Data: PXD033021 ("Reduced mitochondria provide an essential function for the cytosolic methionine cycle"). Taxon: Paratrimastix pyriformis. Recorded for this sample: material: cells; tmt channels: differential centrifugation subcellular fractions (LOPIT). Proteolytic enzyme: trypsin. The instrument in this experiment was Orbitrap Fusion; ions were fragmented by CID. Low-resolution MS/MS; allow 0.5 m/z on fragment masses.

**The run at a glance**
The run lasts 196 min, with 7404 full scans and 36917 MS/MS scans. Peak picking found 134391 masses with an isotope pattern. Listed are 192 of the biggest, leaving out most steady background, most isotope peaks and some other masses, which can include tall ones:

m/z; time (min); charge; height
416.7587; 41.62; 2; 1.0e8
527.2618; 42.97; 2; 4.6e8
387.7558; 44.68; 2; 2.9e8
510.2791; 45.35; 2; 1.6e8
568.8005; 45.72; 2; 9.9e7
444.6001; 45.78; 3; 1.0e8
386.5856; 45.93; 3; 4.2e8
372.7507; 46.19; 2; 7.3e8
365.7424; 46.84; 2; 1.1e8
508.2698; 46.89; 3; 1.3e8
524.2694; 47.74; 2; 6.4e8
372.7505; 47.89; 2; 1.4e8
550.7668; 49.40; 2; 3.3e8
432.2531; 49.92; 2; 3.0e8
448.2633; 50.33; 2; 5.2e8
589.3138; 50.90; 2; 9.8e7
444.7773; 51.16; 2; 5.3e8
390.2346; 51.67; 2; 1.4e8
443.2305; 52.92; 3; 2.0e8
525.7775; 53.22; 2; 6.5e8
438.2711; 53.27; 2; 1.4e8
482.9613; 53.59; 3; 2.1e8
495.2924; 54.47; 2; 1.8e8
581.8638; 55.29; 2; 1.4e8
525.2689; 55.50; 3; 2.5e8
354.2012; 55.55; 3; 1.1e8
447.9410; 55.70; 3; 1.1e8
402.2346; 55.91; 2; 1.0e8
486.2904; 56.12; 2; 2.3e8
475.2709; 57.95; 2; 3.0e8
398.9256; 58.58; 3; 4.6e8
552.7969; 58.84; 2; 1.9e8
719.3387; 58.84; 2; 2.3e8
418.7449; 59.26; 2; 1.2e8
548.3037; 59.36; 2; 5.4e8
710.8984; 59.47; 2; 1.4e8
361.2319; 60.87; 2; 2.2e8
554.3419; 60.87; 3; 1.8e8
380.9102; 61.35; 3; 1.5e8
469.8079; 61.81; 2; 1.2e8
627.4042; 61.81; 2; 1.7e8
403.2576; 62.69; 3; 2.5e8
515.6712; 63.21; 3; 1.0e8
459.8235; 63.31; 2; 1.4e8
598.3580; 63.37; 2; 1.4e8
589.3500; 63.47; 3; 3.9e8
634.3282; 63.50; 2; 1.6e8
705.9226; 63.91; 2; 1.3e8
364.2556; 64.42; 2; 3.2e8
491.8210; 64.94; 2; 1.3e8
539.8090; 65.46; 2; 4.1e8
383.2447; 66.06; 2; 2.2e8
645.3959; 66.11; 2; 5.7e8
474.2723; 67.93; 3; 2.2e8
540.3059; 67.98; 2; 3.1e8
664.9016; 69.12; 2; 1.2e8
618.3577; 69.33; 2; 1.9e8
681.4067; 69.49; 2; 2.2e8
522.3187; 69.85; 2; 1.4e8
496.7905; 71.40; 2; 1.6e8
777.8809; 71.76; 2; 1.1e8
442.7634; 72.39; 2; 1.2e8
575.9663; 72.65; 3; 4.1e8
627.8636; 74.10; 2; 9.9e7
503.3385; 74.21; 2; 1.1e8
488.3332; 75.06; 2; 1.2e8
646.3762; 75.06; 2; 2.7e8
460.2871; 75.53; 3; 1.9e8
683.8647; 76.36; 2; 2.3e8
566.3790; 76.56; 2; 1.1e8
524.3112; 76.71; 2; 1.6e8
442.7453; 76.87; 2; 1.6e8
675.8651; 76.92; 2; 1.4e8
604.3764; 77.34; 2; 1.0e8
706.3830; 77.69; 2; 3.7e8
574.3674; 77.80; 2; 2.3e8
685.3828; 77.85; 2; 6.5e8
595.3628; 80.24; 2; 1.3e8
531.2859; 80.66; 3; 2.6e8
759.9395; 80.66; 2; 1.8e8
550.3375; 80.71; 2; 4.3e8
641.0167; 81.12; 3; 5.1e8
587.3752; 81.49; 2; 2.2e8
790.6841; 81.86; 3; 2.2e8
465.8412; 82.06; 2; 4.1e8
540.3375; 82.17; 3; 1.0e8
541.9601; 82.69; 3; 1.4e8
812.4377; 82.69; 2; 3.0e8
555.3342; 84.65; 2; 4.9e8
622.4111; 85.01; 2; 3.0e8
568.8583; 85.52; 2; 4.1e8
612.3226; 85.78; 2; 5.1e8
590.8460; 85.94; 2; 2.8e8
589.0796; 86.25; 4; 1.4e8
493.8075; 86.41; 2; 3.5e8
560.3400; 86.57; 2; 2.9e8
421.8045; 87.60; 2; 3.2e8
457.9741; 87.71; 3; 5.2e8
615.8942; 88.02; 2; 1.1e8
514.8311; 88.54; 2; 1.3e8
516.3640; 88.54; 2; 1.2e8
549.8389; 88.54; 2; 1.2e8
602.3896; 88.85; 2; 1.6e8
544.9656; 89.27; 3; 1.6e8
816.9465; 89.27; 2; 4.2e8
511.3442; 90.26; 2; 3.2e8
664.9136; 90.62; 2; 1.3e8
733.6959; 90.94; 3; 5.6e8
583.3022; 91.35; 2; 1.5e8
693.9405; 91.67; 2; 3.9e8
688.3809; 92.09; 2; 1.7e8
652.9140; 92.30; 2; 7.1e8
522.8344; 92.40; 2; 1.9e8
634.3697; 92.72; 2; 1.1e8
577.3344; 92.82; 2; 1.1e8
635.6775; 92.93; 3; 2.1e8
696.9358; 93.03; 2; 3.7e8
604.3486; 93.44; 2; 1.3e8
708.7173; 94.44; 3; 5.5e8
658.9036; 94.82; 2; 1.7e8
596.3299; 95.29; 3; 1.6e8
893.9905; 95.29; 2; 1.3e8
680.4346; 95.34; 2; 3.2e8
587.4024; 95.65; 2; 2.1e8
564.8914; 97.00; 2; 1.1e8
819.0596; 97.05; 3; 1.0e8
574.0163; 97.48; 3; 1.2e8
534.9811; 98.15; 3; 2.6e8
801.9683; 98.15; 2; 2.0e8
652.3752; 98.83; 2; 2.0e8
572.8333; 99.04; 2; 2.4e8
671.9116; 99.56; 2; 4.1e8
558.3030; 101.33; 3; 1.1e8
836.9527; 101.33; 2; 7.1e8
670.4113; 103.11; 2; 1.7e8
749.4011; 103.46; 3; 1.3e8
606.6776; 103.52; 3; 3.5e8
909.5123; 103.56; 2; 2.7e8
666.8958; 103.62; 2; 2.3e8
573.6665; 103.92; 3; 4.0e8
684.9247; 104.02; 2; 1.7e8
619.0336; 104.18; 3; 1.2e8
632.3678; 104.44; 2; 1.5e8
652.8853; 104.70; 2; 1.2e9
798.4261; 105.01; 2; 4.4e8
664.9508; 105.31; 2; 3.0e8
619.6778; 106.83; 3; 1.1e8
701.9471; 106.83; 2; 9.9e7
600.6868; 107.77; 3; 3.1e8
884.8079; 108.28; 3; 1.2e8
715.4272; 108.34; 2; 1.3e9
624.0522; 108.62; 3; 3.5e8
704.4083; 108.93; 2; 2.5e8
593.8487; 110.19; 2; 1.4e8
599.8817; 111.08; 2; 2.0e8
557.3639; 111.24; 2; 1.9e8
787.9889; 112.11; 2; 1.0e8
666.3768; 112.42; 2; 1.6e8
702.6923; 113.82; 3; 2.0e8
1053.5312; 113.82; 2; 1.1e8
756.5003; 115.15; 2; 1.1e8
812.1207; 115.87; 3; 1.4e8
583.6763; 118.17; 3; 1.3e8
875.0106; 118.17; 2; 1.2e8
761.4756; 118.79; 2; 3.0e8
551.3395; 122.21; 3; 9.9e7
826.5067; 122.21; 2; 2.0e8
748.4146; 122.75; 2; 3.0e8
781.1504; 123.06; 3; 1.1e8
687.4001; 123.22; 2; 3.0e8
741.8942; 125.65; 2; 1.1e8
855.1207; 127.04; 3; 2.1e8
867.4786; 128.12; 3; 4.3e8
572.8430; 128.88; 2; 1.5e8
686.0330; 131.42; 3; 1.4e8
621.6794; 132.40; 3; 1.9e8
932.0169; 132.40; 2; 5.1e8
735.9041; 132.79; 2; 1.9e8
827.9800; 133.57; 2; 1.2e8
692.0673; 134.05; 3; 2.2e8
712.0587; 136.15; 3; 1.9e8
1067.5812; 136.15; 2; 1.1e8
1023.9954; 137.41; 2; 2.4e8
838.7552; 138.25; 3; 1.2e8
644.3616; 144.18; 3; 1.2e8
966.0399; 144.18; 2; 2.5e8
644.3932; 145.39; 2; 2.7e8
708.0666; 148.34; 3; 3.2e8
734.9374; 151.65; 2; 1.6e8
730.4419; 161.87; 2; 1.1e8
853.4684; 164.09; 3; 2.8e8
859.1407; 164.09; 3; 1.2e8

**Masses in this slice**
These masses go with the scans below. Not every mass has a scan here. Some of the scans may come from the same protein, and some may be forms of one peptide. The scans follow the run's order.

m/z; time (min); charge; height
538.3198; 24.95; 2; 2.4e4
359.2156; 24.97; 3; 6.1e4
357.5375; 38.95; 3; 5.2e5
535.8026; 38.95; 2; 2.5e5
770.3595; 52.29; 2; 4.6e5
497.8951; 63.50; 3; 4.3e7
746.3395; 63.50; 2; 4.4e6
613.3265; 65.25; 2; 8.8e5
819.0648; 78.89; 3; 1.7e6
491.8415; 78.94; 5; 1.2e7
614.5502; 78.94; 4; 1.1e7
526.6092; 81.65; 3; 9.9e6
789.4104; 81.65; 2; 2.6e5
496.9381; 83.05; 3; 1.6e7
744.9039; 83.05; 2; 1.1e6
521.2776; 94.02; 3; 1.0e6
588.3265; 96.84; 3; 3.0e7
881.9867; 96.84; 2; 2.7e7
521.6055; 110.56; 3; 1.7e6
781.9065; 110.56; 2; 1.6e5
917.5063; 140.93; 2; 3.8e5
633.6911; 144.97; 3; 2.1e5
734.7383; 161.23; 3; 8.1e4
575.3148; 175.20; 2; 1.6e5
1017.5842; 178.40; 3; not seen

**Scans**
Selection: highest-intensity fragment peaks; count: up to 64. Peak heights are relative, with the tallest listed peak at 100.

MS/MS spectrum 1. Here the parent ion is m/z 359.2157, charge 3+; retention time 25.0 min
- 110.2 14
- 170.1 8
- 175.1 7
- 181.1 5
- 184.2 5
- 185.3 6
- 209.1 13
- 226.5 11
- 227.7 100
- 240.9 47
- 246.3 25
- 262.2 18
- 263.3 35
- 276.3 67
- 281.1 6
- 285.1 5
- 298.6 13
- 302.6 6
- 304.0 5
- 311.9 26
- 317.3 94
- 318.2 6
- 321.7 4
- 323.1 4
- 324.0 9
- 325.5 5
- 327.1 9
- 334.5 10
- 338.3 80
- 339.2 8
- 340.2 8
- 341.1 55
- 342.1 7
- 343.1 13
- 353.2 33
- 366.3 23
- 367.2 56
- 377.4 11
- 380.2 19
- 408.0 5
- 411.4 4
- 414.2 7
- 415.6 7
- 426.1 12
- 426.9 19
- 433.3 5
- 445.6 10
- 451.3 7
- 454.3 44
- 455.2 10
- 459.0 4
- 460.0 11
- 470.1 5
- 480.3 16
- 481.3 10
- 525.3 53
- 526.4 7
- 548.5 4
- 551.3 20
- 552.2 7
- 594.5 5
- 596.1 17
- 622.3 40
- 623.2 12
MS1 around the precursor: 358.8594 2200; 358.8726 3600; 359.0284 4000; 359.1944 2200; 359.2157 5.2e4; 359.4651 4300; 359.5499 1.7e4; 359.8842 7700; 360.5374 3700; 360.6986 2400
Peptide matches:
- [TMT6plex]-HLAAHAAR 0.99
Protein: UBA domain-containing protein (PAPYR_2209, A0ABQ8USX9)
Matched peaks: [(227.7, "y4^2+"), (317.3, "y3"), (276.3, "b3^2+"), (367.2, "b1"), (525.3, "y5"), (240.9, "b2^2+"), (454.3, "y4"), (622.3, "b4"), (263.3, "y5^2+"), (353.2, "prec-18^3+"), (311.9, "b4^2+"), (246.3, "y2"), (551.3, "b3"), (380.2, "b5^2+"), (596.1, "y6"), (480.3, "b2"), (110.2, "H immonium"), (298.6, "y6^2+"), (623.2, "b4 isotope"), (455.2, "y4 isotope"), (526.4, "y5 isotope"), (175.1, "y1"), (451.3, "b7^2+"), (552.2, "b3 isotope")]

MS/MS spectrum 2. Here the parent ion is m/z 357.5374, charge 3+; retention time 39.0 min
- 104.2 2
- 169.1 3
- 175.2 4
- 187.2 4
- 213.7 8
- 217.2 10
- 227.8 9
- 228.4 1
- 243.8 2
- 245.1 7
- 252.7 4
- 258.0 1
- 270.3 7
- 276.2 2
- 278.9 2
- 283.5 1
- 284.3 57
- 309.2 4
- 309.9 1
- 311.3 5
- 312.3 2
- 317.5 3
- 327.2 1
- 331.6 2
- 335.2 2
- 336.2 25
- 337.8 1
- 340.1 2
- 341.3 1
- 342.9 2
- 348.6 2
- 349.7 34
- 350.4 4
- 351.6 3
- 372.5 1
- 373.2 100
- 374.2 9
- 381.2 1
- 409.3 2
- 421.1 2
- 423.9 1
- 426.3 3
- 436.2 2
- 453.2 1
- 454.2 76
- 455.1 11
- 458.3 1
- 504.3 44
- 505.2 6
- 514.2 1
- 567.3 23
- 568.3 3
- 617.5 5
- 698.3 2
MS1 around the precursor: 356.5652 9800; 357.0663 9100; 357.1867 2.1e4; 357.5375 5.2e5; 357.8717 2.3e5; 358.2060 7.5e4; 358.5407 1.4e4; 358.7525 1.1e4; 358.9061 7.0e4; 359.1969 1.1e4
Peptide matches:
- [TMT6plex]-SHIMPTR 0.99
Protein: 60S ribosomal protein RL27 (PAPYR_1098, A0ABQ8UVH3)
Matched peaks: [(373.2, "y3"), (454.2, "b2"), (284.3, "b3^2+"), (504.3, "y4"), (349.7, "b4^2+"), (567.3, "b3"), (455.1, "b2 isotope"), (374.2, "y3 isotope"), (227.8, "b2^2+"), (505.2, "y4 isotope"), (187.2, "y3^2+"), (175.2, "y1"), (252.7, "y4^2+"), (309.2, "y5^2+"), (568.3, "b3 isotope"), (426.3, "a2")]

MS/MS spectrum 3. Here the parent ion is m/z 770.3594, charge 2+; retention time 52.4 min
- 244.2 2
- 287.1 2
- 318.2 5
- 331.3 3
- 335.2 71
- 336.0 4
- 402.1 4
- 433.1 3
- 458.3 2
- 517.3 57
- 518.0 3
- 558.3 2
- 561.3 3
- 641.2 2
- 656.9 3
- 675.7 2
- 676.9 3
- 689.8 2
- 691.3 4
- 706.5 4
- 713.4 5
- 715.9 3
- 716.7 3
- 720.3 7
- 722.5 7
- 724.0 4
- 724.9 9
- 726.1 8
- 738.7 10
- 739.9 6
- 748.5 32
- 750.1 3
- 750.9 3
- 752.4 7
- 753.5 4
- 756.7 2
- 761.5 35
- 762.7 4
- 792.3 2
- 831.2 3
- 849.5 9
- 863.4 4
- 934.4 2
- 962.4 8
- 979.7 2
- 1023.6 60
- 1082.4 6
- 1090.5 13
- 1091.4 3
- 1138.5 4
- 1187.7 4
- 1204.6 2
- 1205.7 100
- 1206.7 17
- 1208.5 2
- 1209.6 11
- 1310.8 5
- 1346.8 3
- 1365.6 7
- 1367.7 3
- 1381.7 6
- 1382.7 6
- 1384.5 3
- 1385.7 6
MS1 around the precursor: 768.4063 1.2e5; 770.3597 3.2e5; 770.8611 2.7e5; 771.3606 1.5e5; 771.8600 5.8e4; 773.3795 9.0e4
Peptide matches:
- [TMT6plex]-TADC[Carbamidomethyl]ATLQDC[Carbamidomethyl]R 0.99
Protein: PSI domain-containing protein (PAPYR_6988, A0ABQ8UE38)
Matched peaks: [(1205.7, "b9"), (335.2, "y2"), (1023.6, "y8"), (517.3, "b3"), (761.5, "prec-18^2+"), (748.5, "b5"), (1206.7, "b9 isotope"), (1090.5, "b8"), (1209.6, "y10"), (849.5, "b6"), (962.4, "b7"), (1365.6, "b10"), (318.2, "y2-17"), (1138.5, "y9"), (691.3, "y5"), (863.4, "y7"), (402.1, "b2"), (1187.7, "b9-18"), (1091.4, "b8 isotope"), (331.3, "b1"), (792.3, "y6")]

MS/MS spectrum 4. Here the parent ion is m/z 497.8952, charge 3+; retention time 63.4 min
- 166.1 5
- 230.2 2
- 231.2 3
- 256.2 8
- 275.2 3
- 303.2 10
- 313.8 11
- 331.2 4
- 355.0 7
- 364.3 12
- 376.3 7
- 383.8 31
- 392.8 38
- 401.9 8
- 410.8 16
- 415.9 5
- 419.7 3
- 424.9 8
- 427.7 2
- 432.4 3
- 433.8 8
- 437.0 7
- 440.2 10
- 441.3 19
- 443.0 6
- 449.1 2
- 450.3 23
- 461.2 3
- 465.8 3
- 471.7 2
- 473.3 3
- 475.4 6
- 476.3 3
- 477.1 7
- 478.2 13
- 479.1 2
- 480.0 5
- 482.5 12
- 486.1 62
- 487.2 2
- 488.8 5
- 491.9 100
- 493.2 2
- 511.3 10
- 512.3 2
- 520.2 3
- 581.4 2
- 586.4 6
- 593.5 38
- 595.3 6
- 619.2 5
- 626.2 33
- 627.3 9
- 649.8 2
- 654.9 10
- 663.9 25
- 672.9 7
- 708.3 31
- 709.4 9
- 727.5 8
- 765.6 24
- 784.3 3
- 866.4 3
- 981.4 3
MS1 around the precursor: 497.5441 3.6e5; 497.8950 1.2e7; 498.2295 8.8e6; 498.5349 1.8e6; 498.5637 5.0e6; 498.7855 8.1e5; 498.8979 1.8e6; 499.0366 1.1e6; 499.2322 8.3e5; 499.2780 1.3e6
Peptide matches:
- [TMT6plex]-TFDDGTDAHHF 0.99
Protein: 60S ribosomal protein RL27 (PAPYR_1098, A0ABQ8UVH3)
Matched peaks: [(392.8, "y7^2+"), (593.5, "b3"), (626.2, "y5"), (708.3, "b4"), (663.9, "b10^2+"), (765.6, "b5"), (450.3, "y8^2+ or a2"), (441.3, "y8-18^2+"), (478.2, "b2"), (364.3, "y6^2+"), (482.5, "b7-18^2+"), (313.8, "y5^2+"), (440.2, "y3"), (654.9, "b10-18^2+"), (511.3, "y4"), (303.2, "y2"), (709.4, "b4 isotope"), (627.3, "y5 isotope"), (727.5, "y6"), (424.9, "b6-18^2+"), (433.8, "b6^2+"), (595.3, "b9^2+"), (166.1, "y1"), (331.2, "b1"), (784.3, "y7"), (866.4, "b6"), (981.4, "b7"), (581.4, "y10^2+"), (512.3, "y4 isotope"), (479.1, "b2 isotope")]

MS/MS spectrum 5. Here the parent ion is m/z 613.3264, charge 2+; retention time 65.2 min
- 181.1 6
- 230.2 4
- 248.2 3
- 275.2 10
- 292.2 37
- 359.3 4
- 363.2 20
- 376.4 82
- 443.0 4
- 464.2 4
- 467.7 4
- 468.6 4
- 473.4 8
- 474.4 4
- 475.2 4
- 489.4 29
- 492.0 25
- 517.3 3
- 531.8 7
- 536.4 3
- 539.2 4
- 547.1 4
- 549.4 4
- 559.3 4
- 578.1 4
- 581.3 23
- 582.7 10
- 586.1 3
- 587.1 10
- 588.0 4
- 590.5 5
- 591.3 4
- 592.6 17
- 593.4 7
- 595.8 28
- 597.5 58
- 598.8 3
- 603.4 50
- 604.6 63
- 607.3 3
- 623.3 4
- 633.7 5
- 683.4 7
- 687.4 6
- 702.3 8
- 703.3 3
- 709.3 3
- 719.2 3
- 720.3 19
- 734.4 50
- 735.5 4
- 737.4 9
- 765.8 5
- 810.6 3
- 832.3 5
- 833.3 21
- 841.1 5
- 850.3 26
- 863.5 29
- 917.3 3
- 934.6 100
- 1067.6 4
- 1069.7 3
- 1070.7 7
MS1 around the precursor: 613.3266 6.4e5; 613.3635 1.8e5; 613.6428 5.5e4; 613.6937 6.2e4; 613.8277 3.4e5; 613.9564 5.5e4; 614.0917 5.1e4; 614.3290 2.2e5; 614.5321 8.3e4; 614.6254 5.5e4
Peptide matches:
- YQAEMNLK[TMT6plex] 0.99
Protein: 60S ribosomal protein RL27 (PAPYR_1098, A0ABQ8UVH3)
Matched peaks: [(934.6, "y6"), (376.4, "y1"), (604.6, "prec-18^2+"), (603.4, "y3"), (734.4, "y4"), (292.2, "b2"), (863.5, "y5"), (489.4, "y2"), (850.3, "b7"), (833.3, "b7-17"), (363.2, "b3"), (720.3, "b6-17"), (275.2, "b2-17"), (737.4, "b6"), (531.8, "y7^2+"), (832.3, "b7-18"), (623.3, "b5"), (464.2, "a4"), (735.5, "y4 isotope"), (709.3, "a6")]

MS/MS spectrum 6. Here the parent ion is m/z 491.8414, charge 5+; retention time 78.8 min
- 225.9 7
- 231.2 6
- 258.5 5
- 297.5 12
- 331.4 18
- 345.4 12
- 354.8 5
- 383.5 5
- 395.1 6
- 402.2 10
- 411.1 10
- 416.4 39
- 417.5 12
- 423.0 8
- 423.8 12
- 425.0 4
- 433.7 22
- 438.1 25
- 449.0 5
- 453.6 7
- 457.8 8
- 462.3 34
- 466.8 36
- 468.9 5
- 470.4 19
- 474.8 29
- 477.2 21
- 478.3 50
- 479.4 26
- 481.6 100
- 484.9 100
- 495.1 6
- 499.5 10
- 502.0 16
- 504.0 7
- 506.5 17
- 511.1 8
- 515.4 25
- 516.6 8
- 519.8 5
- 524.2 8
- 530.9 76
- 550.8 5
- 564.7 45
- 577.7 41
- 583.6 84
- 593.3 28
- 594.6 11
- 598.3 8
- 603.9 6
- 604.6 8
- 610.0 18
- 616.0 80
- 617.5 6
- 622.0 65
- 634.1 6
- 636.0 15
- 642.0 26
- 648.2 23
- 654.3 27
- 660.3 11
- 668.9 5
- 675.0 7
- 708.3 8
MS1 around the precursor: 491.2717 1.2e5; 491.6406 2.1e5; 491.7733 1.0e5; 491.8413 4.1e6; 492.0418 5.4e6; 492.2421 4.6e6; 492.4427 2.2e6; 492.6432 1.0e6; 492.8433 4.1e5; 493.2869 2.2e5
Against scan 4, the neutral mass is about 963.51 Da heavier. The peaks in common include scan 4's b1, b2, b3 and b4.
Peptide matches:
- [TMT6plex]-TFDDGTDAHHFGHC[Carbamidomethyl]LVAGIR 0.99
Protein: 60S ribosomal protein RL27 (PAPYR_1098, A0ABQ8UVH3)
Matched peaks: [(583.6, "y16^3+"), (530.9, "y14^3+"), (622.0, "y17^3+"), (478.3, "b2"), (416.4, "y4"), (593.3, "b3"), (515.4, "y5"), (331.4, "b1"), (417.5, "y4 isotope"), (345.4, "y3"), (660.3, "y18^3+"), (708.3, "b4"), (634.1, "y11^2+")]

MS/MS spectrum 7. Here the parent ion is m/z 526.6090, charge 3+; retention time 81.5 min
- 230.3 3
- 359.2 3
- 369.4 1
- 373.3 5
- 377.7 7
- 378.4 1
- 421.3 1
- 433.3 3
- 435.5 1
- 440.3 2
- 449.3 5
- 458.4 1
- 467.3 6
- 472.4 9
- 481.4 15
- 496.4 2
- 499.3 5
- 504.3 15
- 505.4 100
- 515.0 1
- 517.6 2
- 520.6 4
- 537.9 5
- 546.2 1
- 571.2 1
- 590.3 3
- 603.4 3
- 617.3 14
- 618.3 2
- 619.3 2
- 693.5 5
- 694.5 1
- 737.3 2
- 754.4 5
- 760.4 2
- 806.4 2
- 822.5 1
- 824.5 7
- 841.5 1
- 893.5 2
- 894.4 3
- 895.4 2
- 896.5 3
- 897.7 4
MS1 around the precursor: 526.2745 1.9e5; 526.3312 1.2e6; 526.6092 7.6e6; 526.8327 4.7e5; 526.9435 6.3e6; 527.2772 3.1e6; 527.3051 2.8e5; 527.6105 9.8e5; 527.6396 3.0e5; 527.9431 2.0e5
Against scan 2, the neutral mass is about 507.21 Da heavier. Shared peaks include that scan's y3 and y4. Shifted by that mass, divided by the ion's charge: scan 2's b2^2+ to 481.4 (b6^2+ here), b3^2+ to 537.9 (b7^2+ here), b4^2+ to 603.4 (b8^2+ here).
Peptide matches:
- [TMT6plex]-M[Oxidation]VNFSHIMPTR 0.99
Protein: 60S ribosomal protein RL27 (PAPYR_1098, A0ABQ8UVH3)
Matched peaks: [(481.4, "b6^2+"), (504.3, "y4"), (617.3, "y5"), (472.4, "b6-18^2+"), (377.7, "y6^2+"), (824.5, "b5"), (373.3, "y3"), (537.9, "b7^2+"), (693.5, "b10-18^2+"), (754.4, "y6"), (603.4, "b8^2+"), (590.3, "b3"), (618.3, "y5 isotope")]

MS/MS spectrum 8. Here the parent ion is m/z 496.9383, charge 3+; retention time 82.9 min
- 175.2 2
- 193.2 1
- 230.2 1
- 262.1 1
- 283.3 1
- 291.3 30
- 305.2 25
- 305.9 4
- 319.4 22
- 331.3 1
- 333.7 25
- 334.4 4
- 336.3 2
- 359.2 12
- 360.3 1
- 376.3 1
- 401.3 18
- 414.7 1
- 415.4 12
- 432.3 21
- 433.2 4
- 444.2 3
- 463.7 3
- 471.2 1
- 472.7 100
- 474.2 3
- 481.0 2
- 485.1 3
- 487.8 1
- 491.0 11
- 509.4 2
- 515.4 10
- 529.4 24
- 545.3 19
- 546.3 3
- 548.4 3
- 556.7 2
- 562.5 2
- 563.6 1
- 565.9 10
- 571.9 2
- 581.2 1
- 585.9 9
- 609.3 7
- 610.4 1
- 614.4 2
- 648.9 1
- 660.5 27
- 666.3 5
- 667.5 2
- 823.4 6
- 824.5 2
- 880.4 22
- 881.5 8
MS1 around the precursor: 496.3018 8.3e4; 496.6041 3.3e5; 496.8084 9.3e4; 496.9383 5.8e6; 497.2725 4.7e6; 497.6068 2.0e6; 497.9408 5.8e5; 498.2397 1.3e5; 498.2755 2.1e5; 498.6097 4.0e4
Peptide matches:
- [TMT6plex]-ELHGYDLLGSR 0.99
Protein: Cyclin fold protein (PAPYR_2924, A0ABQ8URJ7)
Matched peaks: [(472.7, "b6^2+"), (660.5, "y6"), (305.2, "b3^2+"), (333.7, "b4^2+"), (529.4, "b7^2+"), (880.4, "y8"), (432.3, "y4"), (545.3, "y5"), (415.4, "b5^2+"), (359.2, "b1"), (491.0, "prec-18^3+"), (565.9, "y10^2+"), (585.9, "b8^2+"), (881.5, "y8 isotope"), (609.3, "b3"), (823.4, "y7"), (666.3, "b4"), (433.2, "y4 isotope"), (546.3, "y5 isotope"), (463.7, "b6-18^2+"), (444.2, "a2"), (614.4, "b9^2+"), (509.4, "y9^2+"), (667.5, "b4 isotope"), (824.5, "y7 isotope"), (610.4, "b3 isotope"), (360.3, "b1 isotope")]

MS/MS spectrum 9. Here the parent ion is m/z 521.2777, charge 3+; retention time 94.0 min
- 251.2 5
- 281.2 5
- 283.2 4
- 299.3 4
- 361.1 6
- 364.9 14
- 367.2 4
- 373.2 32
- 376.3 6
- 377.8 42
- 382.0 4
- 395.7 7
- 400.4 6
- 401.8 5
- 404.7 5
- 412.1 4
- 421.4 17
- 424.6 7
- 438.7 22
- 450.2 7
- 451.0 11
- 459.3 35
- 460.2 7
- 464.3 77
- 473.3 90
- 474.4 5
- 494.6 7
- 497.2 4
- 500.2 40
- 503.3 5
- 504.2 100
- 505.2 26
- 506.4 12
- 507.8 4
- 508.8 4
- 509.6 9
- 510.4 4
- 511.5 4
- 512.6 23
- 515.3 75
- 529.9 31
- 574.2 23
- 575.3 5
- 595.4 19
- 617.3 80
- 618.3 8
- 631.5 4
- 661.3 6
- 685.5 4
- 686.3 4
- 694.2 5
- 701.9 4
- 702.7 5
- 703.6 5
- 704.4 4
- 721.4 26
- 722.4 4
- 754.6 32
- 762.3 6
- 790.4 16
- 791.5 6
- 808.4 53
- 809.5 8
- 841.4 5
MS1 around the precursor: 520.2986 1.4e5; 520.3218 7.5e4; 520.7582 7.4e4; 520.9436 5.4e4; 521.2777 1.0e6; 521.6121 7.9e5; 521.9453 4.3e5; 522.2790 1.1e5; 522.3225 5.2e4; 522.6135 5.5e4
Against scan 7, the neutral mass is about 15.99 Da lighter. The peaks in common include scan 7's y3, y4, y5 and y6^2+. Moved by the same mass, divided by the ion's charge: that scan's b3 to 574.2, b5 to 808.4, b6^2+ to 473.3, b7^2+ to 529.9, b8^2+ to 595.4.
Peptide matches:
- [TMT6plex]-MVNFSHIMPTR 0.99
Protein: 60S ribosomal protein RL27 (PAPYR_1098, A0ABQ8UVH3)
Matched peaks: [(504.2, "y4"), (473.3, "b6^2+"), (617.3, "y5"), (464.3, "b6-18^2+"), (515.3, "prec-18^3+"), (808.4, "b5"), (377.8, "y6^2+"), (373.2, "y3"), (529.9, "b7^2+"), (721.4, "b4"), (505.2, "y4 isotope"), (574.2, "b3"), (595.4, "b8^2+"), (421.4, "y7^2+"), (790.4, "b5-18"), (618.3, "y5 isotope"), (809.5, "b5 isotope"), (361.1, "b1"), (791.5, "b5-18 isotope"), (841.4, "y7"), (404.7, "b5^2+"), (575.3, "b3 isotope"), (722.4, "b4 isotope")]

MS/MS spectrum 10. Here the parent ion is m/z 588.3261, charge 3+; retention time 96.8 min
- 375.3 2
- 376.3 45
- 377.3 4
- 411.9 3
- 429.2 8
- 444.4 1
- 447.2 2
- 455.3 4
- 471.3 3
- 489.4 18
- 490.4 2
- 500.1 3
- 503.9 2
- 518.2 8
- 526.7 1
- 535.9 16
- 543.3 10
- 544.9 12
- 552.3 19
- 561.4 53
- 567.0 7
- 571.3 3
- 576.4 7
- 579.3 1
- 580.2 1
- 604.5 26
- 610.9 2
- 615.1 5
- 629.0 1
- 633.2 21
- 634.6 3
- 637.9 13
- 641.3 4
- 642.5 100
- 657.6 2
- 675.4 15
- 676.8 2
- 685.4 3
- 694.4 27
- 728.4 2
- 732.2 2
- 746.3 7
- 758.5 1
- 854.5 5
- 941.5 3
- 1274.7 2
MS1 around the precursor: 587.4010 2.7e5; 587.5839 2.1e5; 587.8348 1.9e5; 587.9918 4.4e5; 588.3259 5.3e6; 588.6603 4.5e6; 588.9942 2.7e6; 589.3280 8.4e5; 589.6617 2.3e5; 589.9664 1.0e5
Peptide matches:
- [TMT6plex]-DVVVPDSM[Oxidation]ADLK[TMT6plex] 0.99
Protein: 60S ribosomal protein RL27 (PAPYR_1098, A0ABQ8UVH3)
Matched peaks: [(642.5, "b4"), (561.4, "y8^2+"), (376.3, "y1"), (694.4, "b11^2+"), (604.5, "y3"), (552.3, "y8-18^2+"), (489.4, "y2"), (535.9, "b8-18^2+"), (675.4, "y4"), (637.9, "b10^2+"), (544.9, "b8^2+"), (543.3, "b3"), (854.5, "b6"), (455.3, "y6^2+"), (377.3, "y1 isotope"), (411.9, "y5^2+"), (571.3, "b9-18^2+"), (685.4, "b11-18^2+"), (941.5, "b7"), (490.4, "y2 isotope"), (1274.7, "b10")]

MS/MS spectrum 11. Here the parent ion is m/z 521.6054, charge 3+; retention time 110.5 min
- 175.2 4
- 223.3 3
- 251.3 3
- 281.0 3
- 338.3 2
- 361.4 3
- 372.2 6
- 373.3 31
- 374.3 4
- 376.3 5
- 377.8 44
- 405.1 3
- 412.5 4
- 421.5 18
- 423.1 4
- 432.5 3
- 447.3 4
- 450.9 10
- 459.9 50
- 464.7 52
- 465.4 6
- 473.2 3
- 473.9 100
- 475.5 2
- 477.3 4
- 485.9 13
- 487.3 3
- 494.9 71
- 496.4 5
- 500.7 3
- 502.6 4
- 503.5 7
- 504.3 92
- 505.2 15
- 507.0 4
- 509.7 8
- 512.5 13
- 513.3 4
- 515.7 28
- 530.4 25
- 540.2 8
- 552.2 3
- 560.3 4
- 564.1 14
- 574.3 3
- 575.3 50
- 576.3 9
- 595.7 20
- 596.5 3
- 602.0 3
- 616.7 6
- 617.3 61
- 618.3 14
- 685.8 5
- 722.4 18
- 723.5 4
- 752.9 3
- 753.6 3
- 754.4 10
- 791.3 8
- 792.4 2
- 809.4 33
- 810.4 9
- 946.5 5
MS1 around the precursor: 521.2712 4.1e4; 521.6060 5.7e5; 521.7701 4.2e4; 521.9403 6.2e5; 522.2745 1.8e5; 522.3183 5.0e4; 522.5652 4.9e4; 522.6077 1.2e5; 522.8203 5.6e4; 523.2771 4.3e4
Compared with scan 9, this peptide measures about 0.98 Da heavier. The peaks in common include scan 9's b8^2+, y3, y4, y5, y6^2+ and y7^2+.
Peptide matches:
- [TMT6plex]-MVN[Deamidated]FSHIMPTR 0.99
Protein: 60S ribosomal protein RL27 (PAPYR_1098, A0ABQ8UVH3)
Matched peaks: [(473.9, "b6^2+"), (504.3, "y4"), (494.9, "y8^2+"), (617.3, "y5"), (464.7, "b6-18^2+"), (575.3, "b3"), (377.8, "y6^2+"), (809.4, "b5"), (373.3, "y3"), (515.7, "prec-18^3+"), (530.4, "b7^2+"), (595.7, "b8^2+"), (722.4, "b4"), (421.5, "y7^2+"), (505.2, "y4 isotope"), (618.3, "y5 isotope"), (485.9, "y8-18^2+"), (754.4, "y6"), (810.4, "b5 isotope"), (576.3, "b3 isotope"), (791.3, "b5-18"), (946.5, "b6"), (175.2, "y1"), (374.3, "y3 isotope"), (723.5, "b4 isotope"), (552.2, "y9^2+"), (602.0, "y10^2+")]

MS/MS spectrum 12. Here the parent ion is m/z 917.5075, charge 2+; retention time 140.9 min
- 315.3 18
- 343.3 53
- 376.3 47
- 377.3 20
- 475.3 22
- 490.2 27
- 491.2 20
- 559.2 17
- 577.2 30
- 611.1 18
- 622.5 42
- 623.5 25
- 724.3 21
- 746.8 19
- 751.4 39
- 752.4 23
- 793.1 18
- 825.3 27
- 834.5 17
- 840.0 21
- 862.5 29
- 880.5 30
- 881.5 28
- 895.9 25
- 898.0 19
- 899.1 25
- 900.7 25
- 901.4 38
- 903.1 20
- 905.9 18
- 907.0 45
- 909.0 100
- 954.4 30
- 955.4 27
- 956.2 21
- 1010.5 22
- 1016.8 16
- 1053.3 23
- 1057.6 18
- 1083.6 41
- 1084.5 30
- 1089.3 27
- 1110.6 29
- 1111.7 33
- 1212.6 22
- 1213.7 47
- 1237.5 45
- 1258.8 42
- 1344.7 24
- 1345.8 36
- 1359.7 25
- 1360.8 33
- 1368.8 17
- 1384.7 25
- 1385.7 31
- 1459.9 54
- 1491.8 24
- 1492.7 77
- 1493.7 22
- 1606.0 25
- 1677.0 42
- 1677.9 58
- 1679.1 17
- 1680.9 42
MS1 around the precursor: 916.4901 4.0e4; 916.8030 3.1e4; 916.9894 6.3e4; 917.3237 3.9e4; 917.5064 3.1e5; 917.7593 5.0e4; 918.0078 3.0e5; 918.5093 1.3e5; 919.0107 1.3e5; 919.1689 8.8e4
Peptide matches:
- [TMT6plex]-LFSFTEEEFVK[TMT6plex] 0.99
Protein: Uncharacterized protein (PAPYR_6262, A0ABQ8UFT9)
Matched peaks: [(343.3, "b1"), (376.3, "y1"), (622.5, "y3"), (1083.6, "b7"), (751.4, "y4"), (577.2, "b3"), (1084.5, "b7 isotope"), (880.5, "y5"), (954.4, "b6"), (862.5, "y5-18"), (1110.6, "y7"), (825.3, "b5"), (490.2, "b2"), (1359.7, "b9"), (1491.8, "y10"), (1344.7, "y9"), (752.4, "y4 isotope"), (475.3, "y2"), (1212.6, "b8"), (724.3, "b4"), (746.8, "y10^2+"), (315.3, "a1"), (559.2, "b3-18")]

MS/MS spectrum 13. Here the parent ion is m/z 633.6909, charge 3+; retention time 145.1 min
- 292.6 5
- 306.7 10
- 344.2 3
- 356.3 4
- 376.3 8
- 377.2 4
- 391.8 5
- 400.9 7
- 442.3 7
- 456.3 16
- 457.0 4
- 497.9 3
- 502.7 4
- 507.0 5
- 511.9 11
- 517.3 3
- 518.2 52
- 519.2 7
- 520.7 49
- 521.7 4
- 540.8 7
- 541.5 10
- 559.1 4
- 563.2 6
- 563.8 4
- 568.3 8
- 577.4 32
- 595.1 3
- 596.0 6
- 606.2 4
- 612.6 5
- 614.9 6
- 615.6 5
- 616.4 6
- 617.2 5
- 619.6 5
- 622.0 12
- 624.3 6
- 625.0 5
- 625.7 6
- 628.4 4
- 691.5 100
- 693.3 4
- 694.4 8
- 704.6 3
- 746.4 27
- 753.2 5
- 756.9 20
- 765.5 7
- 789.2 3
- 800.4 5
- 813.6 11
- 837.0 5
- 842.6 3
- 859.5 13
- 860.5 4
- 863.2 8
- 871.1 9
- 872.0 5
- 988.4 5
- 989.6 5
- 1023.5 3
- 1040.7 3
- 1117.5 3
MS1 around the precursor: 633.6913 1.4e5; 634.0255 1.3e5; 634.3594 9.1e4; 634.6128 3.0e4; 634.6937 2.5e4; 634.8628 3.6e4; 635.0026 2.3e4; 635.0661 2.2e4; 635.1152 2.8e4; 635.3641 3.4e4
Peptide matches:
- [TMT6plex]-RPEVAEELLDMLVR 0.99
Protein: UBA domain-containing protein (PAPYR_2209, A0ABQ8USX9)
Matched peaks: [(691.5, "b10^2+"), (518.2, "y4"), (520.7, "b7^2+"), (577.4, "b8^2+"), (746.4, "y6"), (756.9, "b11^2+"), (456.3, "b6^2+"), (859.5, "y7"), (813.6, "b12^2+"), (511.9, "b7-18^2+"), (306.7, "b3^2+"), (863.2, "b13^2+"), (694.4, "b4-17"), (519.2, "y4 isotope"), (860.5, "y7 isotope"), (1117.5, "y9")]

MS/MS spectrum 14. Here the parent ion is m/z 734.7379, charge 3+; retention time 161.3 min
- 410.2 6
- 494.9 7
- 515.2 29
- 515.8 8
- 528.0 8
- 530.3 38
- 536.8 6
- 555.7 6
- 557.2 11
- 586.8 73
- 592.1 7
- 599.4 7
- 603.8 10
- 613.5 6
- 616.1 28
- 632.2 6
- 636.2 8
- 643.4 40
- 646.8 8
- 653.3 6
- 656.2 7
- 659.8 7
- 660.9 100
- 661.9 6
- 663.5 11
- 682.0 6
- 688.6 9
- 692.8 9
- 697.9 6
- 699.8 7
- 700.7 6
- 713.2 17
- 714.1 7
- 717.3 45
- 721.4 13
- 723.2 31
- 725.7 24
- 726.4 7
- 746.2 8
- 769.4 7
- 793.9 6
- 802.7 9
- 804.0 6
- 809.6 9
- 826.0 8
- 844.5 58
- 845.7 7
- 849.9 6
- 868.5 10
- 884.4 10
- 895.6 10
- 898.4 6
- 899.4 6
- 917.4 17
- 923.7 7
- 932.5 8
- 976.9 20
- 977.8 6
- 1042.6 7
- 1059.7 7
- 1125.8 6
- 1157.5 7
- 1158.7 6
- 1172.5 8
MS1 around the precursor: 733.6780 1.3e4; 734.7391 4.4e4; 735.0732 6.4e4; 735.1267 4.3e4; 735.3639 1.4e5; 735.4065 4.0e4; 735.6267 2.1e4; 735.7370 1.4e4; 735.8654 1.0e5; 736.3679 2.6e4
Peptide matches:
- [TMT6plex]-AQGLFLEALLDADTPSVGR 0.90
Protein: Ubiquitin protein ligase (PAPYR_2653, A0ABQ8UQQ8)
Matched peaks: [(586.8, "b9^2+"), (844.5, "b14^2+"), (643.4, "b10^2+"), (530.3, "b8^2+"), (515.2, "y5"), (616.1, "y6"), (976.9, "b17-18^2+"), (917.4, "y9"), (713.2, "y7-18"), (663.5, "y13-18^2+"), (802.7, "y15^2+"), (1172.5, "b9"), (515.8, "y10^2+"), (1059.7, "b8"), (714.1, "y7-18 isotope"), (1042.6, "b8-17")]

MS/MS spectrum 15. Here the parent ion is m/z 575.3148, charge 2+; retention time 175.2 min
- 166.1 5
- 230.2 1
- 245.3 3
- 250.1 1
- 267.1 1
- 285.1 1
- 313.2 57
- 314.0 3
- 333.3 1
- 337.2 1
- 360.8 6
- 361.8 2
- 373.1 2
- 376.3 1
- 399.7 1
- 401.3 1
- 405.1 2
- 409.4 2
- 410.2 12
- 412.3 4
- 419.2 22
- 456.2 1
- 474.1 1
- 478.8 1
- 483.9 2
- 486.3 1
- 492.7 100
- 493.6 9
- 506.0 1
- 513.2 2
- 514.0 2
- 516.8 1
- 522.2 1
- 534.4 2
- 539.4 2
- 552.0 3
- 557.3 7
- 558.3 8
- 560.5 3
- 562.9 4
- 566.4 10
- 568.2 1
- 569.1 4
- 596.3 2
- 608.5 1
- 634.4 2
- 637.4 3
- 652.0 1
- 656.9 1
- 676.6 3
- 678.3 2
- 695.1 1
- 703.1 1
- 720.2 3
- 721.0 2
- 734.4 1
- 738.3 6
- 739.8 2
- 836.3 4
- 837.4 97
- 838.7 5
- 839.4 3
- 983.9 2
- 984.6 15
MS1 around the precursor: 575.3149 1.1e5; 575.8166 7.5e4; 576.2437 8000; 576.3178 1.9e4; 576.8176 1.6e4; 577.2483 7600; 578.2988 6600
Peptide matches:
- [TMT6plex]-MIYTVFF 0.99
Protein: Beta-lactamase (PAPYR_4976, A0ABQ8UL67)
Matched peaks: [(837.4, "b5"), (313.2, "y2"), (984.6, "b6"), (566.4, "prec-18^2+"), (738.3, "b4"), (166.1, "y1"), (412.3, "y3"), (676.6, "y5"), (637.4, "b3")]

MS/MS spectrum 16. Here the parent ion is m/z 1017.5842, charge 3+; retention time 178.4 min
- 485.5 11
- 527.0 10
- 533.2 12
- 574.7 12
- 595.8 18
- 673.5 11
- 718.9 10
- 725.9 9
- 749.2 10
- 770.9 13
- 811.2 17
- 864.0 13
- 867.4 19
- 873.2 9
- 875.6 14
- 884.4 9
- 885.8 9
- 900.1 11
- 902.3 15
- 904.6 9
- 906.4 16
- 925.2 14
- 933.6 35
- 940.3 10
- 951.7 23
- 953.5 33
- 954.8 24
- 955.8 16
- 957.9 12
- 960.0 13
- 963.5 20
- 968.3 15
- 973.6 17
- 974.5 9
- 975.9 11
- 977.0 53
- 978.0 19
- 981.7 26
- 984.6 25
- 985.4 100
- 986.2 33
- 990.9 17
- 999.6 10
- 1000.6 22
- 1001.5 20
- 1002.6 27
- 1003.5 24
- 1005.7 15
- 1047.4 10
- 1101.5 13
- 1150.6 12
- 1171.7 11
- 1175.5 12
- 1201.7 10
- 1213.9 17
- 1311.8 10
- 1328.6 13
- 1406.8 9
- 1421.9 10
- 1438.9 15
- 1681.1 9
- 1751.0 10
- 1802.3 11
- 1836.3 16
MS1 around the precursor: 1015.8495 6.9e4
Peptide matches: no reliable match

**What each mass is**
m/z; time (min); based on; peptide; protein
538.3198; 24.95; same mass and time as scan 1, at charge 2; [TMT6plex]-HLAAHAAR; UBA domain-containing protein (A0ABQ8USX9)
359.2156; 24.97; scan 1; [TMT6plex]-HLAAHAAR; UBA domain-containing protein (A0ABQ8USX9)
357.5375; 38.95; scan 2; [TMT6plex]-SHIMPTR; 60S ribosomal protein RL27 (A0ABQ8UVH3)
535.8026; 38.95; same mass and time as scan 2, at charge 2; [TMT6plex]-SHIMPTR; 60S ribosomal protein RL27 (A0ABQ8UVH3)
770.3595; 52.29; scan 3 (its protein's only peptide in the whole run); [TMT6plex]-TADC[Carbamidomethyl]ATLQDC[Carbamidomethyl]R; PSI domain-containing protein (A0ABQ8UE38) (rests on one peptide)
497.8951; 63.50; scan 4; [TMT6plex]-TFDDGTDAHHF; 60S ribosomal protein RL27 (A0ABQ8UVH3)
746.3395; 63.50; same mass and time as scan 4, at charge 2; [TMT6plex]-TFDDGTDAHHF; 60S ribosomal protein RL27 (A0ABQ8UVH3)
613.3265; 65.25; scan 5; YQAEMNLK[TMT6plex]; 60S ribosomal protein RL27 (A0ABQ8UVH3)
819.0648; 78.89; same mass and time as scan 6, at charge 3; [TMT6plex]-TFDDGTDAHHFGHC[Carbamidomethyl]LVAGIR; 60S ribosomal protein RL27 (A0ABQ8UVH3)
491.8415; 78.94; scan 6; [TMT6plex]-TFDDGTDAHHFGHC[Carbamidomethyl]LVAGIR; 60S ribosomal protein RL27 (A0ABQ8UVH3)
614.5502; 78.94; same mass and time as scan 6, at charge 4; [TMT6plex]-TFDDGTDAHHFGHC[Carbamidomethyl]LVAGIR; 60S ribosomal protein RL27 (A0ABQ8UVH3)
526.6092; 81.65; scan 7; [TMT6plex]-M[Oxidation]VNFSHIMPTR; 60S ribosomal protein RL27 (A0ABQ8UVH3)
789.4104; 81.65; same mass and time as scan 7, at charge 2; [TMT6plex]-M[Oxidation]VNFSHIMPTR; 60S ribosomal protein RL27 (A0ABQ8UVH3)
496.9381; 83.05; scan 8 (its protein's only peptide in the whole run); [TMT6plex]-ELHGYDLLGSR; Cyclin fold protein (A0ABQ8URJ7) (rests on one peptide)
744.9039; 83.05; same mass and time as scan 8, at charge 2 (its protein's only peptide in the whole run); [TMT6plex]-ELHGYDLLGSR; Cyclin fold protein (A0ABQ8URJ7) (rests on one peptide)
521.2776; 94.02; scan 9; [TMT6plex]-MVNFSHIMPTR; 60S ribosomal protein RL27 (A0ABQ8UVH3)
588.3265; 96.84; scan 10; [TMT6plex]-DVVVPDSM[Oxidation]ADLK[TMT6plex]; 60S ribosomal protein RL27 (A0ABQ8UVH3)
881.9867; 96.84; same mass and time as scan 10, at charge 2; [TMT6plex]-DVVVPDSM[Oxidation]ADLK[TMT6plex]; 60S ribosomal protein RL27 (A0ABQ8UVH3)
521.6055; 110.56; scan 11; [TMT6plex]-MVN[Deamidated]FSHIMPTR; 60S ribosomal protein RL27 (A0ABQ8UVH3)
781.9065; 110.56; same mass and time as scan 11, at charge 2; [TMT6plex]-MVN[Deamidated]FSHIMPTR; 60S ribosomal protein RL27 (A0ABQ8UVH3)
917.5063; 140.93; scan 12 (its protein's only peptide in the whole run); [TMT6plex]-LFSFTEEEFVK[TMT6plex]; Uncharacterized protein (A0ABQ8UFT9) (rests on one peptide)
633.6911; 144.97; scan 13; [TMT6plex]-RPEVAEELLDMLVR; UBA domain-containing protein (A0ABQ8USX9)
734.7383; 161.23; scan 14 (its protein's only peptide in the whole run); [TMT6plex]-AQGLFLEALLDADTPSVGR; Ubiquitin protein ligase (A0ABQ8UQQ8) (rests on one peptide)
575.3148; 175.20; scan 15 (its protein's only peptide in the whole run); [TMT6plex]-MIYTVFF; Beta-lactamase (A0ABQ8UL67) (rests on one peptide)
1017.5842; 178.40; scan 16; unknown; -

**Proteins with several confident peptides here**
- Scans 1 and 13: 2 peptides of UBA domain-containing protein (PAPYR_2209, A0ABQ8USX9). These scans cover residues 332-339 and 1001-1014 of its 1362 residues.
- Scans 2, 4, 5, 6, 7, 9, 10 and 11: 6 peptides of 60S ribosomal protein RL27 (PAPYR_1098, A0ABQ8UVH3). These scans cover residues 27-46 and 73-103 of its 134 residues.